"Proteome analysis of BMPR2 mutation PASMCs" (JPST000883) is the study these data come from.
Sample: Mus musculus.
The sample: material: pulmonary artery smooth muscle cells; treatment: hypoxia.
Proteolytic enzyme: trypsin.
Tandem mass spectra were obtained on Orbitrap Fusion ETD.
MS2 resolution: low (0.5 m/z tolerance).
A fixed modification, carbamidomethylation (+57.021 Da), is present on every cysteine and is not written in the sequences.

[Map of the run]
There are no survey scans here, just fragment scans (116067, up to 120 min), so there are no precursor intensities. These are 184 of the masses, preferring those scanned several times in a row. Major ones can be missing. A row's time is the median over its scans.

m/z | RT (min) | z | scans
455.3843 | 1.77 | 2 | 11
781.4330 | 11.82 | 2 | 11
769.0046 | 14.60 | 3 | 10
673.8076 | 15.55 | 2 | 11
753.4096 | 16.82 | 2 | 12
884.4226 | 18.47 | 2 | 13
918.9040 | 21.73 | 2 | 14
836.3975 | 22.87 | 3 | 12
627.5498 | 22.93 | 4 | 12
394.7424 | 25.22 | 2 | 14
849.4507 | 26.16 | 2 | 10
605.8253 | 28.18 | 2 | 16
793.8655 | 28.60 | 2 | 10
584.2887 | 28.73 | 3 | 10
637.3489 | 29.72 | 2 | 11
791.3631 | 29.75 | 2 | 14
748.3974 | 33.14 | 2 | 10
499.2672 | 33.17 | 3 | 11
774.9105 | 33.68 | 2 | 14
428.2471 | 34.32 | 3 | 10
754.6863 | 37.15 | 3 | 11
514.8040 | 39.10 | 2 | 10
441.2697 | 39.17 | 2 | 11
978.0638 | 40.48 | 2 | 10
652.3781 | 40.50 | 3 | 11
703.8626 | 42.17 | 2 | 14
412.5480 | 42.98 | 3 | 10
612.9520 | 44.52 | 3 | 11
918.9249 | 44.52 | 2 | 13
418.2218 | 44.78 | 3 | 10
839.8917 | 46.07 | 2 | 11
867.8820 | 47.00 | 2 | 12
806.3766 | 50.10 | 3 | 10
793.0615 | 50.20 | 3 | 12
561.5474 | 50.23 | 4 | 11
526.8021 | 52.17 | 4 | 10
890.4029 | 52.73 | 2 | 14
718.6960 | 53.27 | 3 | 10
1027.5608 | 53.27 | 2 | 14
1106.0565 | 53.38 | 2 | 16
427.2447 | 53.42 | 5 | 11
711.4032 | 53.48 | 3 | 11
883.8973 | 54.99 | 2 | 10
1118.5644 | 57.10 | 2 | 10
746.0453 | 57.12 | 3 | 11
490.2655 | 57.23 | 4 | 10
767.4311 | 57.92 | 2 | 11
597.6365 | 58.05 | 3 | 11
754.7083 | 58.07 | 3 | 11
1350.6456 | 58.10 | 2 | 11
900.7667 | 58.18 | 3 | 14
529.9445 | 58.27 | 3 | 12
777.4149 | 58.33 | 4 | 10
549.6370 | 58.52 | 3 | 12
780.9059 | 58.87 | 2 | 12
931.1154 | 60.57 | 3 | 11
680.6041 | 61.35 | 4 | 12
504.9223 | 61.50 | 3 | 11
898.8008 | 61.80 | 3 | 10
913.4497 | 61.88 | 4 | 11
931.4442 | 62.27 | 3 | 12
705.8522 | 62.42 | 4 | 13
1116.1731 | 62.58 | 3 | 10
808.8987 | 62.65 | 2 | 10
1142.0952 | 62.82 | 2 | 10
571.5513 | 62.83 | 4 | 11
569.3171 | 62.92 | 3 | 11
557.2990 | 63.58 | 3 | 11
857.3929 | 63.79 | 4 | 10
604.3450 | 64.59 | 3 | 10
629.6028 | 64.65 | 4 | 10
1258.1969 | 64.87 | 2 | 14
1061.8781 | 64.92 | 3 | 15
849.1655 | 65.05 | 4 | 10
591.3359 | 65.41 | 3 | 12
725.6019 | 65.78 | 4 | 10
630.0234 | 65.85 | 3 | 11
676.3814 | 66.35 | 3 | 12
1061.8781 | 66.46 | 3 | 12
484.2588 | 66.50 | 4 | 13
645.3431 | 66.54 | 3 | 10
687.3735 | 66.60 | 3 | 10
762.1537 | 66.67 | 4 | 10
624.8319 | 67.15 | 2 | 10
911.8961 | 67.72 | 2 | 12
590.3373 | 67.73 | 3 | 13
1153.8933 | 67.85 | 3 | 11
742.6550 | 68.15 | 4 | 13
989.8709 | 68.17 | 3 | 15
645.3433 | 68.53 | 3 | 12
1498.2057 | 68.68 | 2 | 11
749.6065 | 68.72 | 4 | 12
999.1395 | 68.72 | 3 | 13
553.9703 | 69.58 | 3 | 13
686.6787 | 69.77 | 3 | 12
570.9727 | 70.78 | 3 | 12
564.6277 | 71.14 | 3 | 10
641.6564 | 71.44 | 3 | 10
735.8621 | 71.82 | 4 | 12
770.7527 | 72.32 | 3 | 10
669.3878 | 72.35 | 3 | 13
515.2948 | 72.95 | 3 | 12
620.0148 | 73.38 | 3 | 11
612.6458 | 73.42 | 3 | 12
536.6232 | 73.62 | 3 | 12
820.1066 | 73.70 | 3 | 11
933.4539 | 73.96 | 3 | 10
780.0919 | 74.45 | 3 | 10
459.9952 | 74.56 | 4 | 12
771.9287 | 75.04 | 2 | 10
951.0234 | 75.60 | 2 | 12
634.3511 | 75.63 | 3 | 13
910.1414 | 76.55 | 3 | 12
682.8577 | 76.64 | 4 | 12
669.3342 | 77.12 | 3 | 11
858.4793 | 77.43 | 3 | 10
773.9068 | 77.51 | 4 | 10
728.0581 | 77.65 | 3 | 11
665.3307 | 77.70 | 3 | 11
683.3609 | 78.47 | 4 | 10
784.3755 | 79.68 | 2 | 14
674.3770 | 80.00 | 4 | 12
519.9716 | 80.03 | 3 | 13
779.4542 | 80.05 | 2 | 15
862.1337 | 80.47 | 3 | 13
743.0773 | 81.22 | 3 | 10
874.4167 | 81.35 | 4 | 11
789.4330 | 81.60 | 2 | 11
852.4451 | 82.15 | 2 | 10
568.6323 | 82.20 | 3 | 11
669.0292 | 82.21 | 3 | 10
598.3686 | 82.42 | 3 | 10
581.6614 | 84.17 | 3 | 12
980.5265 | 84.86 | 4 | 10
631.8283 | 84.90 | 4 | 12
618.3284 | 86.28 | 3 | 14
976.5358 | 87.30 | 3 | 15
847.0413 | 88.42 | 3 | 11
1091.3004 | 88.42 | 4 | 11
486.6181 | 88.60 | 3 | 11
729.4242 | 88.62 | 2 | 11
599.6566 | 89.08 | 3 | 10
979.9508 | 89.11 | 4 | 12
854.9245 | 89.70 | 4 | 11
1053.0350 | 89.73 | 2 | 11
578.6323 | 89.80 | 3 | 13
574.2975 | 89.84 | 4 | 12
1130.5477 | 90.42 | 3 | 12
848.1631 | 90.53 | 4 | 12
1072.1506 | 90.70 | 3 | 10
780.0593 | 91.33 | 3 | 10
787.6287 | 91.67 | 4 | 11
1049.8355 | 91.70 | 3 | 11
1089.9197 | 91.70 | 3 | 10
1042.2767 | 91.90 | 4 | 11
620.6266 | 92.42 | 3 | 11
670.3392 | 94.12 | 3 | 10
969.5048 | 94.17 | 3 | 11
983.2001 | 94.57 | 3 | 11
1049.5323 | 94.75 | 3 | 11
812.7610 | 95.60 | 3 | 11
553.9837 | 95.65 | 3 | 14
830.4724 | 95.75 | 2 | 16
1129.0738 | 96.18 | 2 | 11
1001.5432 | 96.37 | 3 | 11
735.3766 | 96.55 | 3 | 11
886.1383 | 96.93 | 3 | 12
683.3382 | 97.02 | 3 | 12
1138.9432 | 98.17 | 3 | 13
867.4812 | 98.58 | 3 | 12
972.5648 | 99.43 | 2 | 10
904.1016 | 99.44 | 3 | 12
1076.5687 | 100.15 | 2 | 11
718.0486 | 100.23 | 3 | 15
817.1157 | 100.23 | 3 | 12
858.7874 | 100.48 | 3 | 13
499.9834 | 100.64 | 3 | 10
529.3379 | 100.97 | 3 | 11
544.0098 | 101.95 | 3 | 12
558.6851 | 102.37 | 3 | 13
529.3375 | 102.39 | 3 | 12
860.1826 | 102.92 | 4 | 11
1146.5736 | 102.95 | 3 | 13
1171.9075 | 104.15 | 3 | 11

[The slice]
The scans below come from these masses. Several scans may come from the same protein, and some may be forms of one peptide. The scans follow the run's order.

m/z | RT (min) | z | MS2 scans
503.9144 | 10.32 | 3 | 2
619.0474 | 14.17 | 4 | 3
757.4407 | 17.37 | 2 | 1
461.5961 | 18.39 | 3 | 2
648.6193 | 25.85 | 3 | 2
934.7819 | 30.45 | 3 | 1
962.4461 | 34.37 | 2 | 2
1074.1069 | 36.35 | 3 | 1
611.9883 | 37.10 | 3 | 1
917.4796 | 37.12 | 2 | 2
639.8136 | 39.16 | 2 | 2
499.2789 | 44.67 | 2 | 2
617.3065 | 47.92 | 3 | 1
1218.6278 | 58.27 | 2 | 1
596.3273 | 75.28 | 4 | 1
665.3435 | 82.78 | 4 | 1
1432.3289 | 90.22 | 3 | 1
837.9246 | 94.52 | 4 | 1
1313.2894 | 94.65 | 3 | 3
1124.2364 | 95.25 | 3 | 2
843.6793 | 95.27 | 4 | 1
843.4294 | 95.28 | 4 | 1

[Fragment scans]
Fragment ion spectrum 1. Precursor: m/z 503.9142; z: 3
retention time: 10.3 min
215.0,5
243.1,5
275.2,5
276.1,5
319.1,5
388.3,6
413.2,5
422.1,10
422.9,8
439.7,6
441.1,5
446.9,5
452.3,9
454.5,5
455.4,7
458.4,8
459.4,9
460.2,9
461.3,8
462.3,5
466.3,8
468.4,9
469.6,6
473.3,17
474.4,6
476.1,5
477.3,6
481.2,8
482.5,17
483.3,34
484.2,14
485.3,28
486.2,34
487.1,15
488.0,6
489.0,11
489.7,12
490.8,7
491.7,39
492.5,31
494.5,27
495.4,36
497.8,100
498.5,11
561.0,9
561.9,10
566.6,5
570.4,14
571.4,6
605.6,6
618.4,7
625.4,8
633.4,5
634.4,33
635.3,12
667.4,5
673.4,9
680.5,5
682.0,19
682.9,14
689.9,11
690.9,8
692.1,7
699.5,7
What it could be: no reliable match

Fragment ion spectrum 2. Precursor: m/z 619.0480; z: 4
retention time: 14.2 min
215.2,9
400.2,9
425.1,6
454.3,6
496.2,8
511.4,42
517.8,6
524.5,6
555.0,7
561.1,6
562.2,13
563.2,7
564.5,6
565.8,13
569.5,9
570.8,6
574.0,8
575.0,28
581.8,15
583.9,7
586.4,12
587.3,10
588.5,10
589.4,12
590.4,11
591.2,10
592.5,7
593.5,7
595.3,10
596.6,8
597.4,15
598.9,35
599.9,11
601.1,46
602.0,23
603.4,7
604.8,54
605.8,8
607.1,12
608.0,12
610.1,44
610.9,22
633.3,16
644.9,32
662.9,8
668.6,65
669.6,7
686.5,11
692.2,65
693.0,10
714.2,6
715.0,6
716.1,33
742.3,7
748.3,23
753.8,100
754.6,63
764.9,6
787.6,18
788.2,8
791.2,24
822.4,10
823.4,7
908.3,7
What it could be:
#1 LTNAAATSGDGYRGQTSPHTPNEK (98%)
Protein: Prolyl 3-hydroxylase 1 (P3h1, Q3V1T4)
Ions assigned: y(22)(3+) = 753.8, y(20)(3+) = 692.2, b(14)(2+) or y(19)(3+) = 668.6, y(21)(3+) = 716.1, y(18)(3+) = 644.9, b(9) or y(23)(3+) = 787.6, b(12)(2+) = 562.2, y(7) = 822.4, b(4) = 400.2, b(2) = 215.2, y(7)+i = 823.4, b(5)-NH3 = 454.3

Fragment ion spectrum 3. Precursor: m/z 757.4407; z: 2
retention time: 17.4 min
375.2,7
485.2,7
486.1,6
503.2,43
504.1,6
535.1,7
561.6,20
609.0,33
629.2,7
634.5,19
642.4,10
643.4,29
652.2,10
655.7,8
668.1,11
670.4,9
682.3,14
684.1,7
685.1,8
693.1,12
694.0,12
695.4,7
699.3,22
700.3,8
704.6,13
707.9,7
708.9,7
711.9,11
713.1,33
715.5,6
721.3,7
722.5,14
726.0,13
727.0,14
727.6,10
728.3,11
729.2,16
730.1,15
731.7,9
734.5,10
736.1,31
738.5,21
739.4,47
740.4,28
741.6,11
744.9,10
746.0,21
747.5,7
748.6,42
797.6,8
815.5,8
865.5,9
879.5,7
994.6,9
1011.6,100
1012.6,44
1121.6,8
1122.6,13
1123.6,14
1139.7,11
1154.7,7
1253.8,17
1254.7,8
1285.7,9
What it could be:
#1 VFKQPSKPEIVNK (99%)
Protein: CD166 antigen (Alcam, Q61490)
Ions assigned: y(9) = 1011.6, y(9)+i = 1012.6, b(4) = 503.2, precursor-H2O(2+) = 748.6, y(6) = 699.3, y(11)(2+) = 634.5, b(11) = 1253.8, y(6)-NH3 = 682.3, y(10)-NH3 = 1122.6, y(10) = 1139.7, b(6)-NH3 = 670.4, y(9)-NH3 = 994.6, b(7) = 815.5, y(6)+i = 700.3, y(10)-H2O = 1121.6, b(11)+i = 1254.7, y(12)(2+) = 707.9, b(3) = 375.2, b(4)-H2O = 485.2, b(10) = 1154.7, b(4)+i = 504.1

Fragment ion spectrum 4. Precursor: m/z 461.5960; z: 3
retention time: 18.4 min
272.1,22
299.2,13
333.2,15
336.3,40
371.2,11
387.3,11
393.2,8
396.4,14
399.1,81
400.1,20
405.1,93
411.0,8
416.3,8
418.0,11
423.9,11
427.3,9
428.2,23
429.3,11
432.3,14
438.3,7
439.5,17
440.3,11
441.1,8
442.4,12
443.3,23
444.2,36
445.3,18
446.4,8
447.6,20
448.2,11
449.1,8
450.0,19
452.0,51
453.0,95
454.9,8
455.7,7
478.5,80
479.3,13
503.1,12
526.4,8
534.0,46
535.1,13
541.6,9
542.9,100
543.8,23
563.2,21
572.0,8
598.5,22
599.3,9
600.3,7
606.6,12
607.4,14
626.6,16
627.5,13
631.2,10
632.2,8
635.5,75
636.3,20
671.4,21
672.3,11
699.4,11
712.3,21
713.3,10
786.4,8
What it could be:
#1 LGQEGKVPLQSAR (99%)
Protein: Prolyl 3-hydroxylase 1 (P3h1, Q3V1T4)
Ions assigned: y(10)(2+) = 542.9, b(8)(2+) or y(11)(3+) = 405.1, y(9)(2+) = 478.5, y(12)(2+) = 635.5, y(6)(2+) = 336.3, b(4) = 428.2, b(7) = 712.3, y(6) = 671.4, y(8)(2+) = 450.0, y(3) = 333.2, b(3) = 299.2, y(6)+i = 672.3, b(7)+i = 713.3

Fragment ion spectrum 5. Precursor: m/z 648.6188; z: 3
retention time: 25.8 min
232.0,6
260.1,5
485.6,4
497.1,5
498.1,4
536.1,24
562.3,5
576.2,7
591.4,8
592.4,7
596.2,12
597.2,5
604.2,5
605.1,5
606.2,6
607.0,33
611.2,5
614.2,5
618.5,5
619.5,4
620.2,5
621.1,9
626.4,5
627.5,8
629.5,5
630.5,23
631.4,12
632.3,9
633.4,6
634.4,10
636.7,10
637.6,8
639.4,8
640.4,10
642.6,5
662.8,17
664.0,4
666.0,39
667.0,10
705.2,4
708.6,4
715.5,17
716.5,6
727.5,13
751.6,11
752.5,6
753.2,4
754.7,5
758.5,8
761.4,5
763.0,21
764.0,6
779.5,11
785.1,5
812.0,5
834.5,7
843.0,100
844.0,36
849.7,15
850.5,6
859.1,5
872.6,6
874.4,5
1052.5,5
What it could be:
#1 CVCAEGYRQEDGICVK (99%)
Protein: Protein disulfide isomerase Creld1 (Creld1, Q91XD7)
Ions assigned: y(14)(2+) = 843.0, y(13)(2+) = 763.0, y(11)(2+) = 662.8, b(14)(2+) = 849.7, y(12)(2+) = 727.5, y(10)(2+) = 634.4, b(10)(2+) = 627.5, y(5) = 576.2, a(2) = 232.0, b(2) = 260.1, b(5) = 620.2

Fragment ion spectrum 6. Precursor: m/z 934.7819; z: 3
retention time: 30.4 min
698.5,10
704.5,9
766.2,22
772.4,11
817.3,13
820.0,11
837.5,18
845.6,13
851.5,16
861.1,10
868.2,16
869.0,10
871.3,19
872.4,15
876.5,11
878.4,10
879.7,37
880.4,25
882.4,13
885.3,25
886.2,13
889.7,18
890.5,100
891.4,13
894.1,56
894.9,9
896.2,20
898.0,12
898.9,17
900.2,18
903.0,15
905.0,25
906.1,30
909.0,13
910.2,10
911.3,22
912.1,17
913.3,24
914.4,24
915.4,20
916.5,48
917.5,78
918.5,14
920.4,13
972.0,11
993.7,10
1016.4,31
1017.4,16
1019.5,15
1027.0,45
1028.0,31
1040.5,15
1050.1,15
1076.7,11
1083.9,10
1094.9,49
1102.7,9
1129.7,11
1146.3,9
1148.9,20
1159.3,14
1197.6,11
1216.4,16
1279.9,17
What it could be:
#1 YRDMAEPAKETDHEIPTISGSTKPE (90%)
Protein: Sodium- and chloride-dependent neutral and basic amino acid transporter B(0+) (Slc6a14, Q9JMA9)
Ions assigned: b(15)(2+) = 894.1, b(8)-H2O = 916.5, y(10) = 1016.4, b(6) = 766.2, b(14)(2+) = 837.5, b(23)(2+) = 1279.9, y(10)+i = 1017.4, y(11) = 1129.7, y(13)(2+) = 698.5, b(12)(2+) = 704.5

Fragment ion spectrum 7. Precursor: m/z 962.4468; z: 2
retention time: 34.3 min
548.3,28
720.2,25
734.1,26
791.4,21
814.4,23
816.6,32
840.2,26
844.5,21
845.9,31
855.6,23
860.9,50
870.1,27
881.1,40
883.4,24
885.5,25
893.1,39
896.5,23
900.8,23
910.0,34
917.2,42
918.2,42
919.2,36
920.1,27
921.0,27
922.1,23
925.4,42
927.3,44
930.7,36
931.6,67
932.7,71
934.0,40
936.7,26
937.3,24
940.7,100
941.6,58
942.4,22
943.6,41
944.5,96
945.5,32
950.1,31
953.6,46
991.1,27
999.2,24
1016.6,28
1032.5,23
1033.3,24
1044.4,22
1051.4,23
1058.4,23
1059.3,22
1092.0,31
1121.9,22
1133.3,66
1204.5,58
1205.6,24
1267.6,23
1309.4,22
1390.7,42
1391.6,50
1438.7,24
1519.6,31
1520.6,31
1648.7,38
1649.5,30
What it could be:
#1 TIRDNFGGGNTAWEEEK (99%)
Protein: Protein disulfide isomerase Creld1 (Creld1, Q91XD7)
Ions assigned: b(11) = 1133.3, b(12) = 1204.5, precursor-H2O(2+) = 953.6, b(13) = 1390.7, b(15) = 1648.7, b(14)+i = 1520.6, b(14) = 1519.6, b(15)+i = 1649.5, y(5) = 720.2, b(12)+i = 1205.6, y(13) = 1438.7, y(15)(2+) = 855.6, b(10) = 1032.5, y(6) = 791.4

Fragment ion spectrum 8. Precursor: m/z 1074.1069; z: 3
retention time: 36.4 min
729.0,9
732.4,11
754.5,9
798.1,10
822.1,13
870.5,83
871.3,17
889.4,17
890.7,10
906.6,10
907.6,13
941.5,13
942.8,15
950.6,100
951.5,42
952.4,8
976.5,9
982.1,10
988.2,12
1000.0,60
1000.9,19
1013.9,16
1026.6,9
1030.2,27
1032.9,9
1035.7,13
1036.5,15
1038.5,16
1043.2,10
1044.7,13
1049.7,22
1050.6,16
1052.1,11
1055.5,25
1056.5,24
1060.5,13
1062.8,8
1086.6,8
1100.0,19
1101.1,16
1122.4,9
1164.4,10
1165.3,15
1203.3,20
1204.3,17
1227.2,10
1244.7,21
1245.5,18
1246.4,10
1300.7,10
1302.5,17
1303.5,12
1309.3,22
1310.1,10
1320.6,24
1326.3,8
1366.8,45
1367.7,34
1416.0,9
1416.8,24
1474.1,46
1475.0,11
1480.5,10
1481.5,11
What it could be:
#1 CLDVDECETVVCPGENEKCENTEGGYR as its M+1 isotope (90%)
Protein: Protein disulfide isomerase Creld1 (Creld1, Q91XD7)
Ions assigned: y(16)(2+) = 950.6, y(15)(2+) = 870.5, y(17)(2+) = 1000.0, y(23)(2+) = 1366.8, b(11) = 1320.6, y(18)(2+) = 1049.7, y(22)(2+) = 1309.3, y(21)(2+) = 1244.7, y(19)(2+) = 1100.0, b(11)-H2O = 1302.5, y(14)(2+) = 822.1, b(11)-H2O+i = 1303.5, b(12)+i = 1481.5, b(6) = 732.4, b(12) = 1480.5, y(20)(2+) = 1164.4, y(24)(2+) = 1416.0, y(12)(2+) = 729.0, b(9) = 1122.4

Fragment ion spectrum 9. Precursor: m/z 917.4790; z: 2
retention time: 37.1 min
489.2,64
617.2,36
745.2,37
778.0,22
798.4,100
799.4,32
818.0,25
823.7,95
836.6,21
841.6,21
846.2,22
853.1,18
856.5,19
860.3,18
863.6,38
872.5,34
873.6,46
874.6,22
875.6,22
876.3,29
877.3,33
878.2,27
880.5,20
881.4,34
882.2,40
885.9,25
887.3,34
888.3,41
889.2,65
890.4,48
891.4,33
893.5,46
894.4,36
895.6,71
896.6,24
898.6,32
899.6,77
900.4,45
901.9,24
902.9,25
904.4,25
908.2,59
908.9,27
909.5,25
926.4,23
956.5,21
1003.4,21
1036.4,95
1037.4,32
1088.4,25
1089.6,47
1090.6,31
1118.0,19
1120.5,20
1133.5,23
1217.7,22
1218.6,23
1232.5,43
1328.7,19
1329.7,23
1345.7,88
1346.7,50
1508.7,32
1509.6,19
What it could be:
#1 STHYQQYQPVITLQK (99%)
Protein: Cell migration-inducing and hyaluronan-binding protein (Cemip, Q8BI06)
Ions assigned: y(7) = 798.4, b(8) = 1036.4, y(11) = 1345.7, y(4) = 489.2, precursor-H2O(2+) = 908.2, y(11)+i = 1346.7, y(9) = 1089.6, b(10) = 1232.5, b(6) = 745.2, b(5) = 617.2, y(12) = 1508.7, y(7)+i = 799.4, b(8)+i = 1037.4, y(9)+i = 1090.6, y(8)-NH3 = 909.5, y(8) = 926.4, b(9) = 1133.5, y(10) = 1217.7, y(11)-NH3 = 1328.7, y(12)+i = 1509.6

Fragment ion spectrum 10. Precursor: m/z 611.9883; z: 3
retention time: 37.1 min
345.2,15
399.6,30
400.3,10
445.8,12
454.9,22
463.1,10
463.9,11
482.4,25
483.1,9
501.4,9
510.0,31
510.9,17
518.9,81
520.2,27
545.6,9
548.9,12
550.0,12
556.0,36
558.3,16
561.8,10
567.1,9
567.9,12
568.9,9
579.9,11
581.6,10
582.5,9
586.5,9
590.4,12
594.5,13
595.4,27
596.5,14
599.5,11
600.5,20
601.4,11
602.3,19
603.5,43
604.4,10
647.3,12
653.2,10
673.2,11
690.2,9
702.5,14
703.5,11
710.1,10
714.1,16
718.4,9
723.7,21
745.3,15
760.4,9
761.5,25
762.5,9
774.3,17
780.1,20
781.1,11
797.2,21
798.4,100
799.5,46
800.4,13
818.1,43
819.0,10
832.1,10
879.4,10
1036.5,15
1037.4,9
The same neutral mass as scan 9, at another charge and at about the same time. Recurring here: that scan's b(6), b(8) and y(7).
What it could be:
#1 STHYQQYQPVITLQK (99%)
Protein: Cell migration-inducing and hyaluronan-binding protein (Cemip, Q8BI06)
Ions assigned: y(7) = 798.4, b(8)(2+) = 518.9, y(7)+i = 799.5, b(8)-H2O(2+) = 510.0, y(7)(2+) = 399.6, b(7)(2+) or y(8)-H2O(2+) = 454.9, y(5) = 602.3, b(6) = 745.3, b(8) = 1036.5, b(11)(2+) or y(11)(2+) = 673.2, y(8)(2+) = 463.9, b(8)+i = 1037.4, y(9)(2+) = 545.6

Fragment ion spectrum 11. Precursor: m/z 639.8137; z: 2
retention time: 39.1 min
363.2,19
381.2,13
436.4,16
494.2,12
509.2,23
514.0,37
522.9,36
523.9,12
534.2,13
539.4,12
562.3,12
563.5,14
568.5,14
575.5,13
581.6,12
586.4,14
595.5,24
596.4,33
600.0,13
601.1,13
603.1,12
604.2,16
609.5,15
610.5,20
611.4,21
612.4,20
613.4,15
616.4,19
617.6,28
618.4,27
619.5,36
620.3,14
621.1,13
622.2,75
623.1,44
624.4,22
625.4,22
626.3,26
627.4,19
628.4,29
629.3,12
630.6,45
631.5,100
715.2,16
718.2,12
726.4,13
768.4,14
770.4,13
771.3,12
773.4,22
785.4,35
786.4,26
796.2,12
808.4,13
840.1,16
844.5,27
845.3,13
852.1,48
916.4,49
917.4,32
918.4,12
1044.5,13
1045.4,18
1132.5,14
What it could be:
#1 YAQMYIQAYK (99%)
Protein: Cell migration-inducing and hyaluronan-binding protein (Cemip, Q8BI06)
Ions assigned: y(5) = 622.2, y(7) = 916.4, precursor-H2O(2+) = 630.6, y(8)(2+) = 522.9, y(6) = 785.4, y(7)+i = 917.4, y(4) = 509.2, b(3) or y(3)-H2O = 363.2, b(9) = 1132.5, y(3) = 381.2, b(6) = 770.4, y(8) = 1044.5, b(4) = 494.2

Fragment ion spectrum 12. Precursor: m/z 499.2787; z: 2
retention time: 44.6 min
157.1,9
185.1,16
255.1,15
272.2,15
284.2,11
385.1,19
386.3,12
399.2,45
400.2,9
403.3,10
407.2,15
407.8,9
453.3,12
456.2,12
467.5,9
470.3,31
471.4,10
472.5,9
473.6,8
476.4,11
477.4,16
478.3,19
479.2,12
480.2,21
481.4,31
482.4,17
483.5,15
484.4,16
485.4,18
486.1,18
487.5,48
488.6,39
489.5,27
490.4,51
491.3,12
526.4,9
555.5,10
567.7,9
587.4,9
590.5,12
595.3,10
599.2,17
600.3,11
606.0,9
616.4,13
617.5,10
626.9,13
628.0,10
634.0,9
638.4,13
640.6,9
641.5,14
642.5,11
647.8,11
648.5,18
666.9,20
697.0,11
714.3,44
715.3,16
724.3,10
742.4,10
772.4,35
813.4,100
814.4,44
What it could be:
#1 AIVDVPMPR (99%)
Protein: Cell migration-inducing and hyaluronan-binding protein (Cemip, Q8BI06)
Ions assigned: y(7) = 813.4, precursor-H2O(2+) = 490.4, b(4) = 399.2, y(6) = 714.3, y(7)+i = 814.4, b(5)-H2O = 480.2, y(3)-H2O = 385.1, y(5) = 599.2, b(2) = 185.1, y(6)+i = 715.3, y(2)-NH3 = 255.1, y(2) = 272.2, b(3) = 284.2, y(3) = 403.3, b(6) = 595.3, a(2) or y(1)-H2O = 157.1, b(4)+i = 400.2

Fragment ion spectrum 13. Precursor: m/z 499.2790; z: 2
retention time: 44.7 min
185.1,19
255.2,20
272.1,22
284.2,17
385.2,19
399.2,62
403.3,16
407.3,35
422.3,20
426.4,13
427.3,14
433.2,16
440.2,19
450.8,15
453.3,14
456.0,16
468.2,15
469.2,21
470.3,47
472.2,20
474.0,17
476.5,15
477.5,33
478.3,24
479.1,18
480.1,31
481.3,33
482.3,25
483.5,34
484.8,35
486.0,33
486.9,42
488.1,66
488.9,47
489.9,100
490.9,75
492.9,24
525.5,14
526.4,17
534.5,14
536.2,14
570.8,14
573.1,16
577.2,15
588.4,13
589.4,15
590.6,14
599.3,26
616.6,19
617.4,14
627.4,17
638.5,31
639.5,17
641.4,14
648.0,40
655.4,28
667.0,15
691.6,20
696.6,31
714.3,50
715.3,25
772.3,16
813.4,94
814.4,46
The same precursor as scan 12 and at about the same time. The peaks in common include that scan's b(2), b(3), b(4), y(2), y(3), y(5), y(6) and y(7).
What it could be:
#1 AIVDVPMPR (99%)
Protein: Cell migration-inducing and hyaluronan-binding protein (Cemip, Q8BI06)
Ions assigned: y(7) = 813.4, b(4) = 399.2, y(6) = 714.3, y(7)+i = 814.4, y(7)(2+) = 407.3, y(5) = 599.3, y(6)+i = 715.3, y(2) = 272.1, y(3)-H2O = 385.2, b(2) = 185.1, b(3) = 284.2, y(3) = 403.3

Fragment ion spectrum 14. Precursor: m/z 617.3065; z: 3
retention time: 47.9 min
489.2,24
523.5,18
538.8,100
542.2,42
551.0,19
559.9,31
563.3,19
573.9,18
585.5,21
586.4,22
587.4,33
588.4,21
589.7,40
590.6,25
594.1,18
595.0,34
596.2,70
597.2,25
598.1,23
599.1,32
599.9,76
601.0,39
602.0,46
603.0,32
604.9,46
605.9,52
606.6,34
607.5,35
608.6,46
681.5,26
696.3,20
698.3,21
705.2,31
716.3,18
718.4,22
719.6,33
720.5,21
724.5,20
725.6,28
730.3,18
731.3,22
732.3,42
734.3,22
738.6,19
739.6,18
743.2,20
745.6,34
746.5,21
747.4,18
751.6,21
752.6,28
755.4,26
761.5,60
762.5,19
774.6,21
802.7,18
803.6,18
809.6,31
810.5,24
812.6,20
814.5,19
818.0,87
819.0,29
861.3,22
What it could be:
#1 TNIIRDYLEDQQEGR (99%)
Protein: Squalene synthase (Fdft1, P53798)
Ions assigned: y(13)(2+) = 818.0, y(12)(2+) = 761.5, y(6) = 732.3, b(12)(2+) = 745.6, y(11)(2+) = 705.2, b(9)(2+) = 559.9, b(11)(2+) = 681.5, y(4) = 489.2, y(7) = 861.3

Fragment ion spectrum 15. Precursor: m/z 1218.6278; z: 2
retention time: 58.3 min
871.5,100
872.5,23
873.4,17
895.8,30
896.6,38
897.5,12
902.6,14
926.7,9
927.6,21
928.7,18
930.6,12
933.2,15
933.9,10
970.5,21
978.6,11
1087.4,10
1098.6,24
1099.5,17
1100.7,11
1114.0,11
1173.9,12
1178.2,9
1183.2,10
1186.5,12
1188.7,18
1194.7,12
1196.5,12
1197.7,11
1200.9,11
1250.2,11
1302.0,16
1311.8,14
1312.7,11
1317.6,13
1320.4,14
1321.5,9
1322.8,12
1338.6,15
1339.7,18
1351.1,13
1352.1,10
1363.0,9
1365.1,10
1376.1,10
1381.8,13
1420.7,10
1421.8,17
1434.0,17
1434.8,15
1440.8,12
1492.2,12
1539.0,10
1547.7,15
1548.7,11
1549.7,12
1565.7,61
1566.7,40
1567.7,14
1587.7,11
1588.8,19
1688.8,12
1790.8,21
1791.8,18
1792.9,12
What it could be:
#1 ASSTCQLTFENVKVPETNILGK (90%)
Protein: Short/branched chain specific acyl-CoA dehydrogenase, mitochondrial (Acadsb, Q9DBL1)
Ions assigned: y(8) = 871.5, b(14) = 1565.7, b(14)+i = 1566.7, b(16)(2+) = 896.6, y(10) = 1098.6, y(8)+i = 872.5, y(9) = 970.5, y(10)+i = 1099.5, b(14)-H2O = 1547.7, b(12) = 1338.6, y(12) = 1311.8, y(15) = 1688.8, y(13) = 1440.8, y(12)+i = 1312.7, y(11) = 1197.7, y(14) = 1587.7, y(21)(2+) = 1183.2

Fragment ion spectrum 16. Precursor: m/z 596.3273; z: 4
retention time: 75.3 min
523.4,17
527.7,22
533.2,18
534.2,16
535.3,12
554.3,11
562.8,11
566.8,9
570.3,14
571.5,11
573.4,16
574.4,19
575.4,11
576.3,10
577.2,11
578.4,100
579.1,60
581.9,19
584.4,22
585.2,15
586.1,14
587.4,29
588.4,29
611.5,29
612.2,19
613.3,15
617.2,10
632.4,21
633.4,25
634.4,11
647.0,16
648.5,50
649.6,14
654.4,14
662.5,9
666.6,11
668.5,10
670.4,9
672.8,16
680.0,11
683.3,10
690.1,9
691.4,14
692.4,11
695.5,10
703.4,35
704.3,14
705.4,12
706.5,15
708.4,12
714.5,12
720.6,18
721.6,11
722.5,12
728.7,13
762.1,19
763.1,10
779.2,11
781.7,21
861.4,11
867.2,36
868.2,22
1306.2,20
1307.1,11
What it could be:
#1 QFFQVPLNIPKDFFGETVKK (90%)
Protein: Glutathione S-transferase kappa 1 (Gstk1, Q9DCM2)
Ions assigned: y(15)(3+) = 578.4, y(11)(2+) = 648.5, y(15)(2+) = 867.2, y(18)(3+) = 703.4, y(5)-NH3 = 587.4, b(5)-H2O = 632.4, y(13)(2+) = 762.1, b(4)-H2O = 533.2, b(12)(2+) = 714.5, b(14)(2+) = 861.4

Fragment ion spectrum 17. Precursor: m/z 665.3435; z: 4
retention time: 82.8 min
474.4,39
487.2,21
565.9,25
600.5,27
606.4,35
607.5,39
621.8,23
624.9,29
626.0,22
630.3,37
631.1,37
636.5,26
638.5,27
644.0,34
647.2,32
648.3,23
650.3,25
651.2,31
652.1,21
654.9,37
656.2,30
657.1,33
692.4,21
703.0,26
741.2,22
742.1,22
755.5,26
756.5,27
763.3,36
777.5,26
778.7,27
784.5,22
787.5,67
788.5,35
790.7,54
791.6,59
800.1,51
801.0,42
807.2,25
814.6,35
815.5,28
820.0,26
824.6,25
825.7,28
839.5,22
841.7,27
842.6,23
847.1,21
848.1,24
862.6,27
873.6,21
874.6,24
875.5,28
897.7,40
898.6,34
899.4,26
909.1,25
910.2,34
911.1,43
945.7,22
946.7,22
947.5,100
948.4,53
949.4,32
What it could be:
#1 AFAFVTFADDKVAQSLCGEDLIIK (99%)
Protein: TAR DNA-binding protein 43 (Tardbp, Q921F2)
Ions assigned: y(8) = 947.5, y(7) = 787.5, y(8)+i = 948.4, b(15)(2+) = 800.1, b(11)(2+) = 607.5, y(7)+i = 788.5, b(12)(2+) = 657.1, b(14)(2+) or a(7) = 756.5, b(13)(2+) = 692.4

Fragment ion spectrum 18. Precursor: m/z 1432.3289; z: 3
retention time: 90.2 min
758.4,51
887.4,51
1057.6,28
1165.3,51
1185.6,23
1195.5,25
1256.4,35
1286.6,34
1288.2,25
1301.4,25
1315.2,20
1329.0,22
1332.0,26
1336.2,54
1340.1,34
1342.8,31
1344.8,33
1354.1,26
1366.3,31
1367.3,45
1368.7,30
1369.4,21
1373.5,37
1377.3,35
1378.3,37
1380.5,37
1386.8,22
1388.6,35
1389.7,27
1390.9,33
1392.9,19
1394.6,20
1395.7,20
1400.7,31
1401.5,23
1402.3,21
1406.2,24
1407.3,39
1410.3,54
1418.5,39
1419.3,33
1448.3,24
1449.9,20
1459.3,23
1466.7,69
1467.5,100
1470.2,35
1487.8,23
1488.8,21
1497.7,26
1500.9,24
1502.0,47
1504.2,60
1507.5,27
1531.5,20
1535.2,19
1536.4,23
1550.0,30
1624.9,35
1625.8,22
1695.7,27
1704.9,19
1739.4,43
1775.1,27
What it could be: unknown

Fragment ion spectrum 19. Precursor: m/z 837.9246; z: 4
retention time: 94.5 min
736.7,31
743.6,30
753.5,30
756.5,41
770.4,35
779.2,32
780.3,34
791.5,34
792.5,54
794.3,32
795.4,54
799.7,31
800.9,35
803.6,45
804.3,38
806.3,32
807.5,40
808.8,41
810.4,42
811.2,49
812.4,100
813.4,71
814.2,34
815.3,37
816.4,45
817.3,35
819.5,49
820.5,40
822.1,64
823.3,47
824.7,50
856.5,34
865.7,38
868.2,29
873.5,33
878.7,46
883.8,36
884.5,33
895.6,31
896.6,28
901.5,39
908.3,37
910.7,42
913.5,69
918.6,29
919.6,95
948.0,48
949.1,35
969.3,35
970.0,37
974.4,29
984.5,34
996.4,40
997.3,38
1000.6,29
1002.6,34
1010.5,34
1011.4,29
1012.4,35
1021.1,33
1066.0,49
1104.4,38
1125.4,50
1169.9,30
What it could be:
#1 SSQPEALVSLTNNAVAFAPLQTLTDEEIMMK (90%)
Protein: Short/branched chain specific acyl-CoA dehydrogenase, mitochondrial (Acadsb, Q9DBL1)
Ions assigned: b(8) = 812.4, y(16)(2+) = 919.6, b(15)(2+) = 756.5, y(8) = 996.4, b(17)(2+) = 865.7, b(10) = 1012.4, y(17)(2+) = 969.3, y(6) = 780.3, y(7) = 895.6

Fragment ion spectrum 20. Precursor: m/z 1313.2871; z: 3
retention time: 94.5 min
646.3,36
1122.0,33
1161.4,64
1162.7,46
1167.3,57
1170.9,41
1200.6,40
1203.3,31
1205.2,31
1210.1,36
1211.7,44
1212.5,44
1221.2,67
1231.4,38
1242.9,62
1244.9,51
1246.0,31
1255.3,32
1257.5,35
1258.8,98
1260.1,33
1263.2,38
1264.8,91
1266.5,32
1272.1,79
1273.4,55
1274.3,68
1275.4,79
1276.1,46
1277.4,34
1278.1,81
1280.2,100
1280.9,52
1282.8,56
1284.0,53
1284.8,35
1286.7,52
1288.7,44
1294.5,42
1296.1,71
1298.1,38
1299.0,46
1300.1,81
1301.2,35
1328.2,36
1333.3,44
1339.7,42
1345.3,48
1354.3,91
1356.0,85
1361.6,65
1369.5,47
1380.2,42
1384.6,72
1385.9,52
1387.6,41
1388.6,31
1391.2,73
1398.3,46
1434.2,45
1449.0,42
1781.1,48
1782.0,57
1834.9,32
What it could be:
#1 TYLLFFPNDEVMHQNLAYYTAMLGEEEASSISPR as its M+1 isotope (55%)
Protein: Prolyl 3-hydroxylase 1 (P3h1, Q3V1T4), if the peptide is right
Ions assigned: y(11) = 1161.4, b(11) = 1339.7, b(20)(2+) = 1231.4, y(6) = 646.3, b(21)(2+) = 1266.5

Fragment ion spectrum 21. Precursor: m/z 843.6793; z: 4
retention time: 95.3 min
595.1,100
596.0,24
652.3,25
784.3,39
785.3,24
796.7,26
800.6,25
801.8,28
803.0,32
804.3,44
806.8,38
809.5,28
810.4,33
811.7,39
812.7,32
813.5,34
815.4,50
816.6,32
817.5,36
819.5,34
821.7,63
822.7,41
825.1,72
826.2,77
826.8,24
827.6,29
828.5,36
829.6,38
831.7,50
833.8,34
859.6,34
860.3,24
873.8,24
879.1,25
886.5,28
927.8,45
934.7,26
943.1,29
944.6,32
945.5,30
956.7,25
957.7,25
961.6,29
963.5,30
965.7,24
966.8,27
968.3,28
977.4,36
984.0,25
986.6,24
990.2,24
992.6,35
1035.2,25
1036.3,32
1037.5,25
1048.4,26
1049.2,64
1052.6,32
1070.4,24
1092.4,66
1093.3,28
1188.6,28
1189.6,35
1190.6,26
What it could be:
#1 SGSISSTELQQALSQMGYNLSPQFTQLLVSR as its M+1 isotope (50%)
#2 SGSISSTELQQ[Deamidated]ALSQMGYNLSPQFTQLLVSR (10%)
#3 SGSISSTELQ[Deamidated]QALSQMGYNLSPQFTQLLVSR (5%)
Protein: Peflin (Pef1, Q8BFY6), if the peptide is right
Ions assigned for the leading candidate: b(16)(2+) = 825.1, b(21)(2+) = 1092.4, y(16)(2+) = 927.8, b(12) = 1189.6, y(8) = 963.5, y(10) = 1188.6, b(12)+i = 1190.6, y(18)(2+) = 1035.2

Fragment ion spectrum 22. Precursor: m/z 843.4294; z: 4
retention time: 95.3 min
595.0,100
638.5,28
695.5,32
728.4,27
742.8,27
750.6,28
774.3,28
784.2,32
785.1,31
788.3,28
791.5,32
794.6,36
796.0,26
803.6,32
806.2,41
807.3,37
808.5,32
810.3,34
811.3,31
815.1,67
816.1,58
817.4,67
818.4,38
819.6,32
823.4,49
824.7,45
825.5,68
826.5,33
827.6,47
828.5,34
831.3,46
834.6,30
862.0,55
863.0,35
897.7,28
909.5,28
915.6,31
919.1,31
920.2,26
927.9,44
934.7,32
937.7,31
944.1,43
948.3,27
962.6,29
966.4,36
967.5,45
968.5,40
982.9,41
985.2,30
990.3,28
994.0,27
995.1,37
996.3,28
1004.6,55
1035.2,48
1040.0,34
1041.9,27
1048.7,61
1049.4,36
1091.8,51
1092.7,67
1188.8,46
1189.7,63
What it could be:
#1 SGSISSTELQQALSQMGYNLSPQFTQLLVSR (90%)
Protein: Peflin (Pef1, Q8BFY6)
Ions assigned: b(12) = 1189.7, b(20)(2+) = 1048.7, y(15)(2+) = 862.0, y(9) or y(19)(2+) = 1091.8, y(18)(2+) = 1035.2, y(10) = 1188.8, y(16)(2+) = 927.9, a(9) = 834.6, a(10) = 962.6, b(15)-H2O(2+) = 750.6, y(11)(2+) = 638.5

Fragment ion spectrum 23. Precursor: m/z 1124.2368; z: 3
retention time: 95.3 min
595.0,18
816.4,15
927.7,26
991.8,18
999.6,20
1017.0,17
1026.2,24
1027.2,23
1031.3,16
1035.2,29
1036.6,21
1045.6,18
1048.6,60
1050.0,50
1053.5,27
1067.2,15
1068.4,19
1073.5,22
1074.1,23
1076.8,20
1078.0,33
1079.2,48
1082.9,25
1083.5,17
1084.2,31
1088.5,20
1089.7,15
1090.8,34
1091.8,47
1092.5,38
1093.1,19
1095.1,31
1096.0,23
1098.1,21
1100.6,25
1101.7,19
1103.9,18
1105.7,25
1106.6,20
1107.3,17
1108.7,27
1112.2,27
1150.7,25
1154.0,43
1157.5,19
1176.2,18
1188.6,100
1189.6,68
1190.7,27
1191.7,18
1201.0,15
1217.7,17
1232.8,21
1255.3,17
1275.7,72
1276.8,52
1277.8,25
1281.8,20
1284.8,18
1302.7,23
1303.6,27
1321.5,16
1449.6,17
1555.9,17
The same neutral mass as scan 22, at another charge and at about the same time. The peaks in common include scan 22's b(20)(2+), y(10), y(16)(2+) and y(18)(2+).
What it could be:
#1 SGSISSTELQQALSQMGYNLSPQFTQLLVSR (90%)
Protein: Peflin (Pef1, Q8BFY6)
Ions assigned: y(10) = 1188.6, y(11) = 1275.7, b(20)(2+) = 1048.6, y(11)+i = 1276.8, y(19)(2+) or y(9) = 1091.8, b(21)(2+) = 1092.5, y(18)(2+) = 1035.2, y(16)(2+) = 927.7, b(11)-H2O = 1100.6, b(13) = 1302.7, b(11)-H2O+i = 1101.7, y(10)(2+) = 595.0, y(17)(2+) = 991.8, y(22)(2+) = 1255.3, b(27)(2+) = 1449.6, y(7) = 816.4

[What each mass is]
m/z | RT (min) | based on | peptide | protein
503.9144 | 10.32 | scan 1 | unassigned | -
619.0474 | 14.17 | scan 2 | LTNAAATSGDGYRGQTSPHTPNEK | P3h1
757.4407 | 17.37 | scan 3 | VFKQPSKPEIVNK | Alcam
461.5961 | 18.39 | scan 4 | LGQEGKVPLQSAR | P3h1
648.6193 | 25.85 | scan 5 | CVCAEGYRQEDGICVK | Creld1
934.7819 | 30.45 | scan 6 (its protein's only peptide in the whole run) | YRDMAEPAKETDHEIPTISGSTKPE | Slc6a14 (rests on one peptide)
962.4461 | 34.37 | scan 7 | TIRDNFGGGNTAWEEEK | Creld1
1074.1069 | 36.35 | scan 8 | CLDVDECETVVCPGENEKCENTEGGYR as its M+1 isotope | Creld1
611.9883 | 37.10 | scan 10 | STHYQQYQPVITLQK | Cemip
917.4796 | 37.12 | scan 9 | STHYQQYQPVITLQK | Cemip
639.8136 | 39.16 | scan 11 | YAQMYIQAYK | Cemip
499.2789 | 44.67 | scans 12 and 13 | AIVDVPMPR | Cemip
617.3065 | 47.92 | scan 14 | TNIIRDYLEDQQEGR | Fdft1
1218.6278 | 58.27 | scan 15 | ASSTCQLTFENVKVPETNILGK | Acadsb
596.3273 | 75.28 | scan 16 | QFFQVPLNIPKDFFGETVKK | Gstk1
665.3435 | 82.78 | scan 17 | AFAFVTFADDKVAQSLCGEDLIIK | Tardbp
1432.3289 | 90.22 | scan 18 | unassigned | -
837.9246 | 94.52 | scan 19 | SSQPEALVSLTNNAVAFAPLQTLTDEEIMMK | Acadsb
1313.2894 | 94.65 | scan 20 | TYLLFFPNDEVMHQNLAYYTAMLGEEEASSISPR as its M+1 isotope (uncertain) | P3h1, if the peptide is right
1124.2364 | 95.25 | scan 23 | SGSISSTELQQALSQMGYNLSPQFTQLLVSR | Pef1
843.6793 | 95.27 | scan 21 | SGSISSTELQQALSQMGYNLSPQFTQLLVSR as its M+1 isotope (uncertain) | Pef1, if the peptide is right
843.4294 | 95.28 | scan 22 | SGSISSTELQQALSQMGYNLSPQFTQLLVSR | Pef1

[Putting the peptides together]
- Scans 2 and 4: 2 peptides of Prolyl 3-hydroxylase 1 (P3h1, Q3V1T4). These scans cover residues 492-515 and 527-539 of its 739 residues. Scan 20 may belong here too.
- Scans 5, 7 and 8: 3 peptides of Protein disulfide isomerase Creld1 (Creld1, Q91XD7). These scans cover residues 63-79 and 303-345 of its 420 residues.
- Scans 9, 10, 11, 12 and 13: 3 peptides of Cell migration-inducing and hyaluronan-binding protein (Cemip, Q8BI06). These scans cover residues 1001-1010, 1037-1051 and 1189-1197 of its 1361 residues.
- Scans 15 and 19: 2 peptides of Short/branched chain specific acyl-CoA dehydrogenase, mitochondrial (Acadsb, Q9DBL1). These scans cover residues 35-65 and 257-278 of its 432 residues.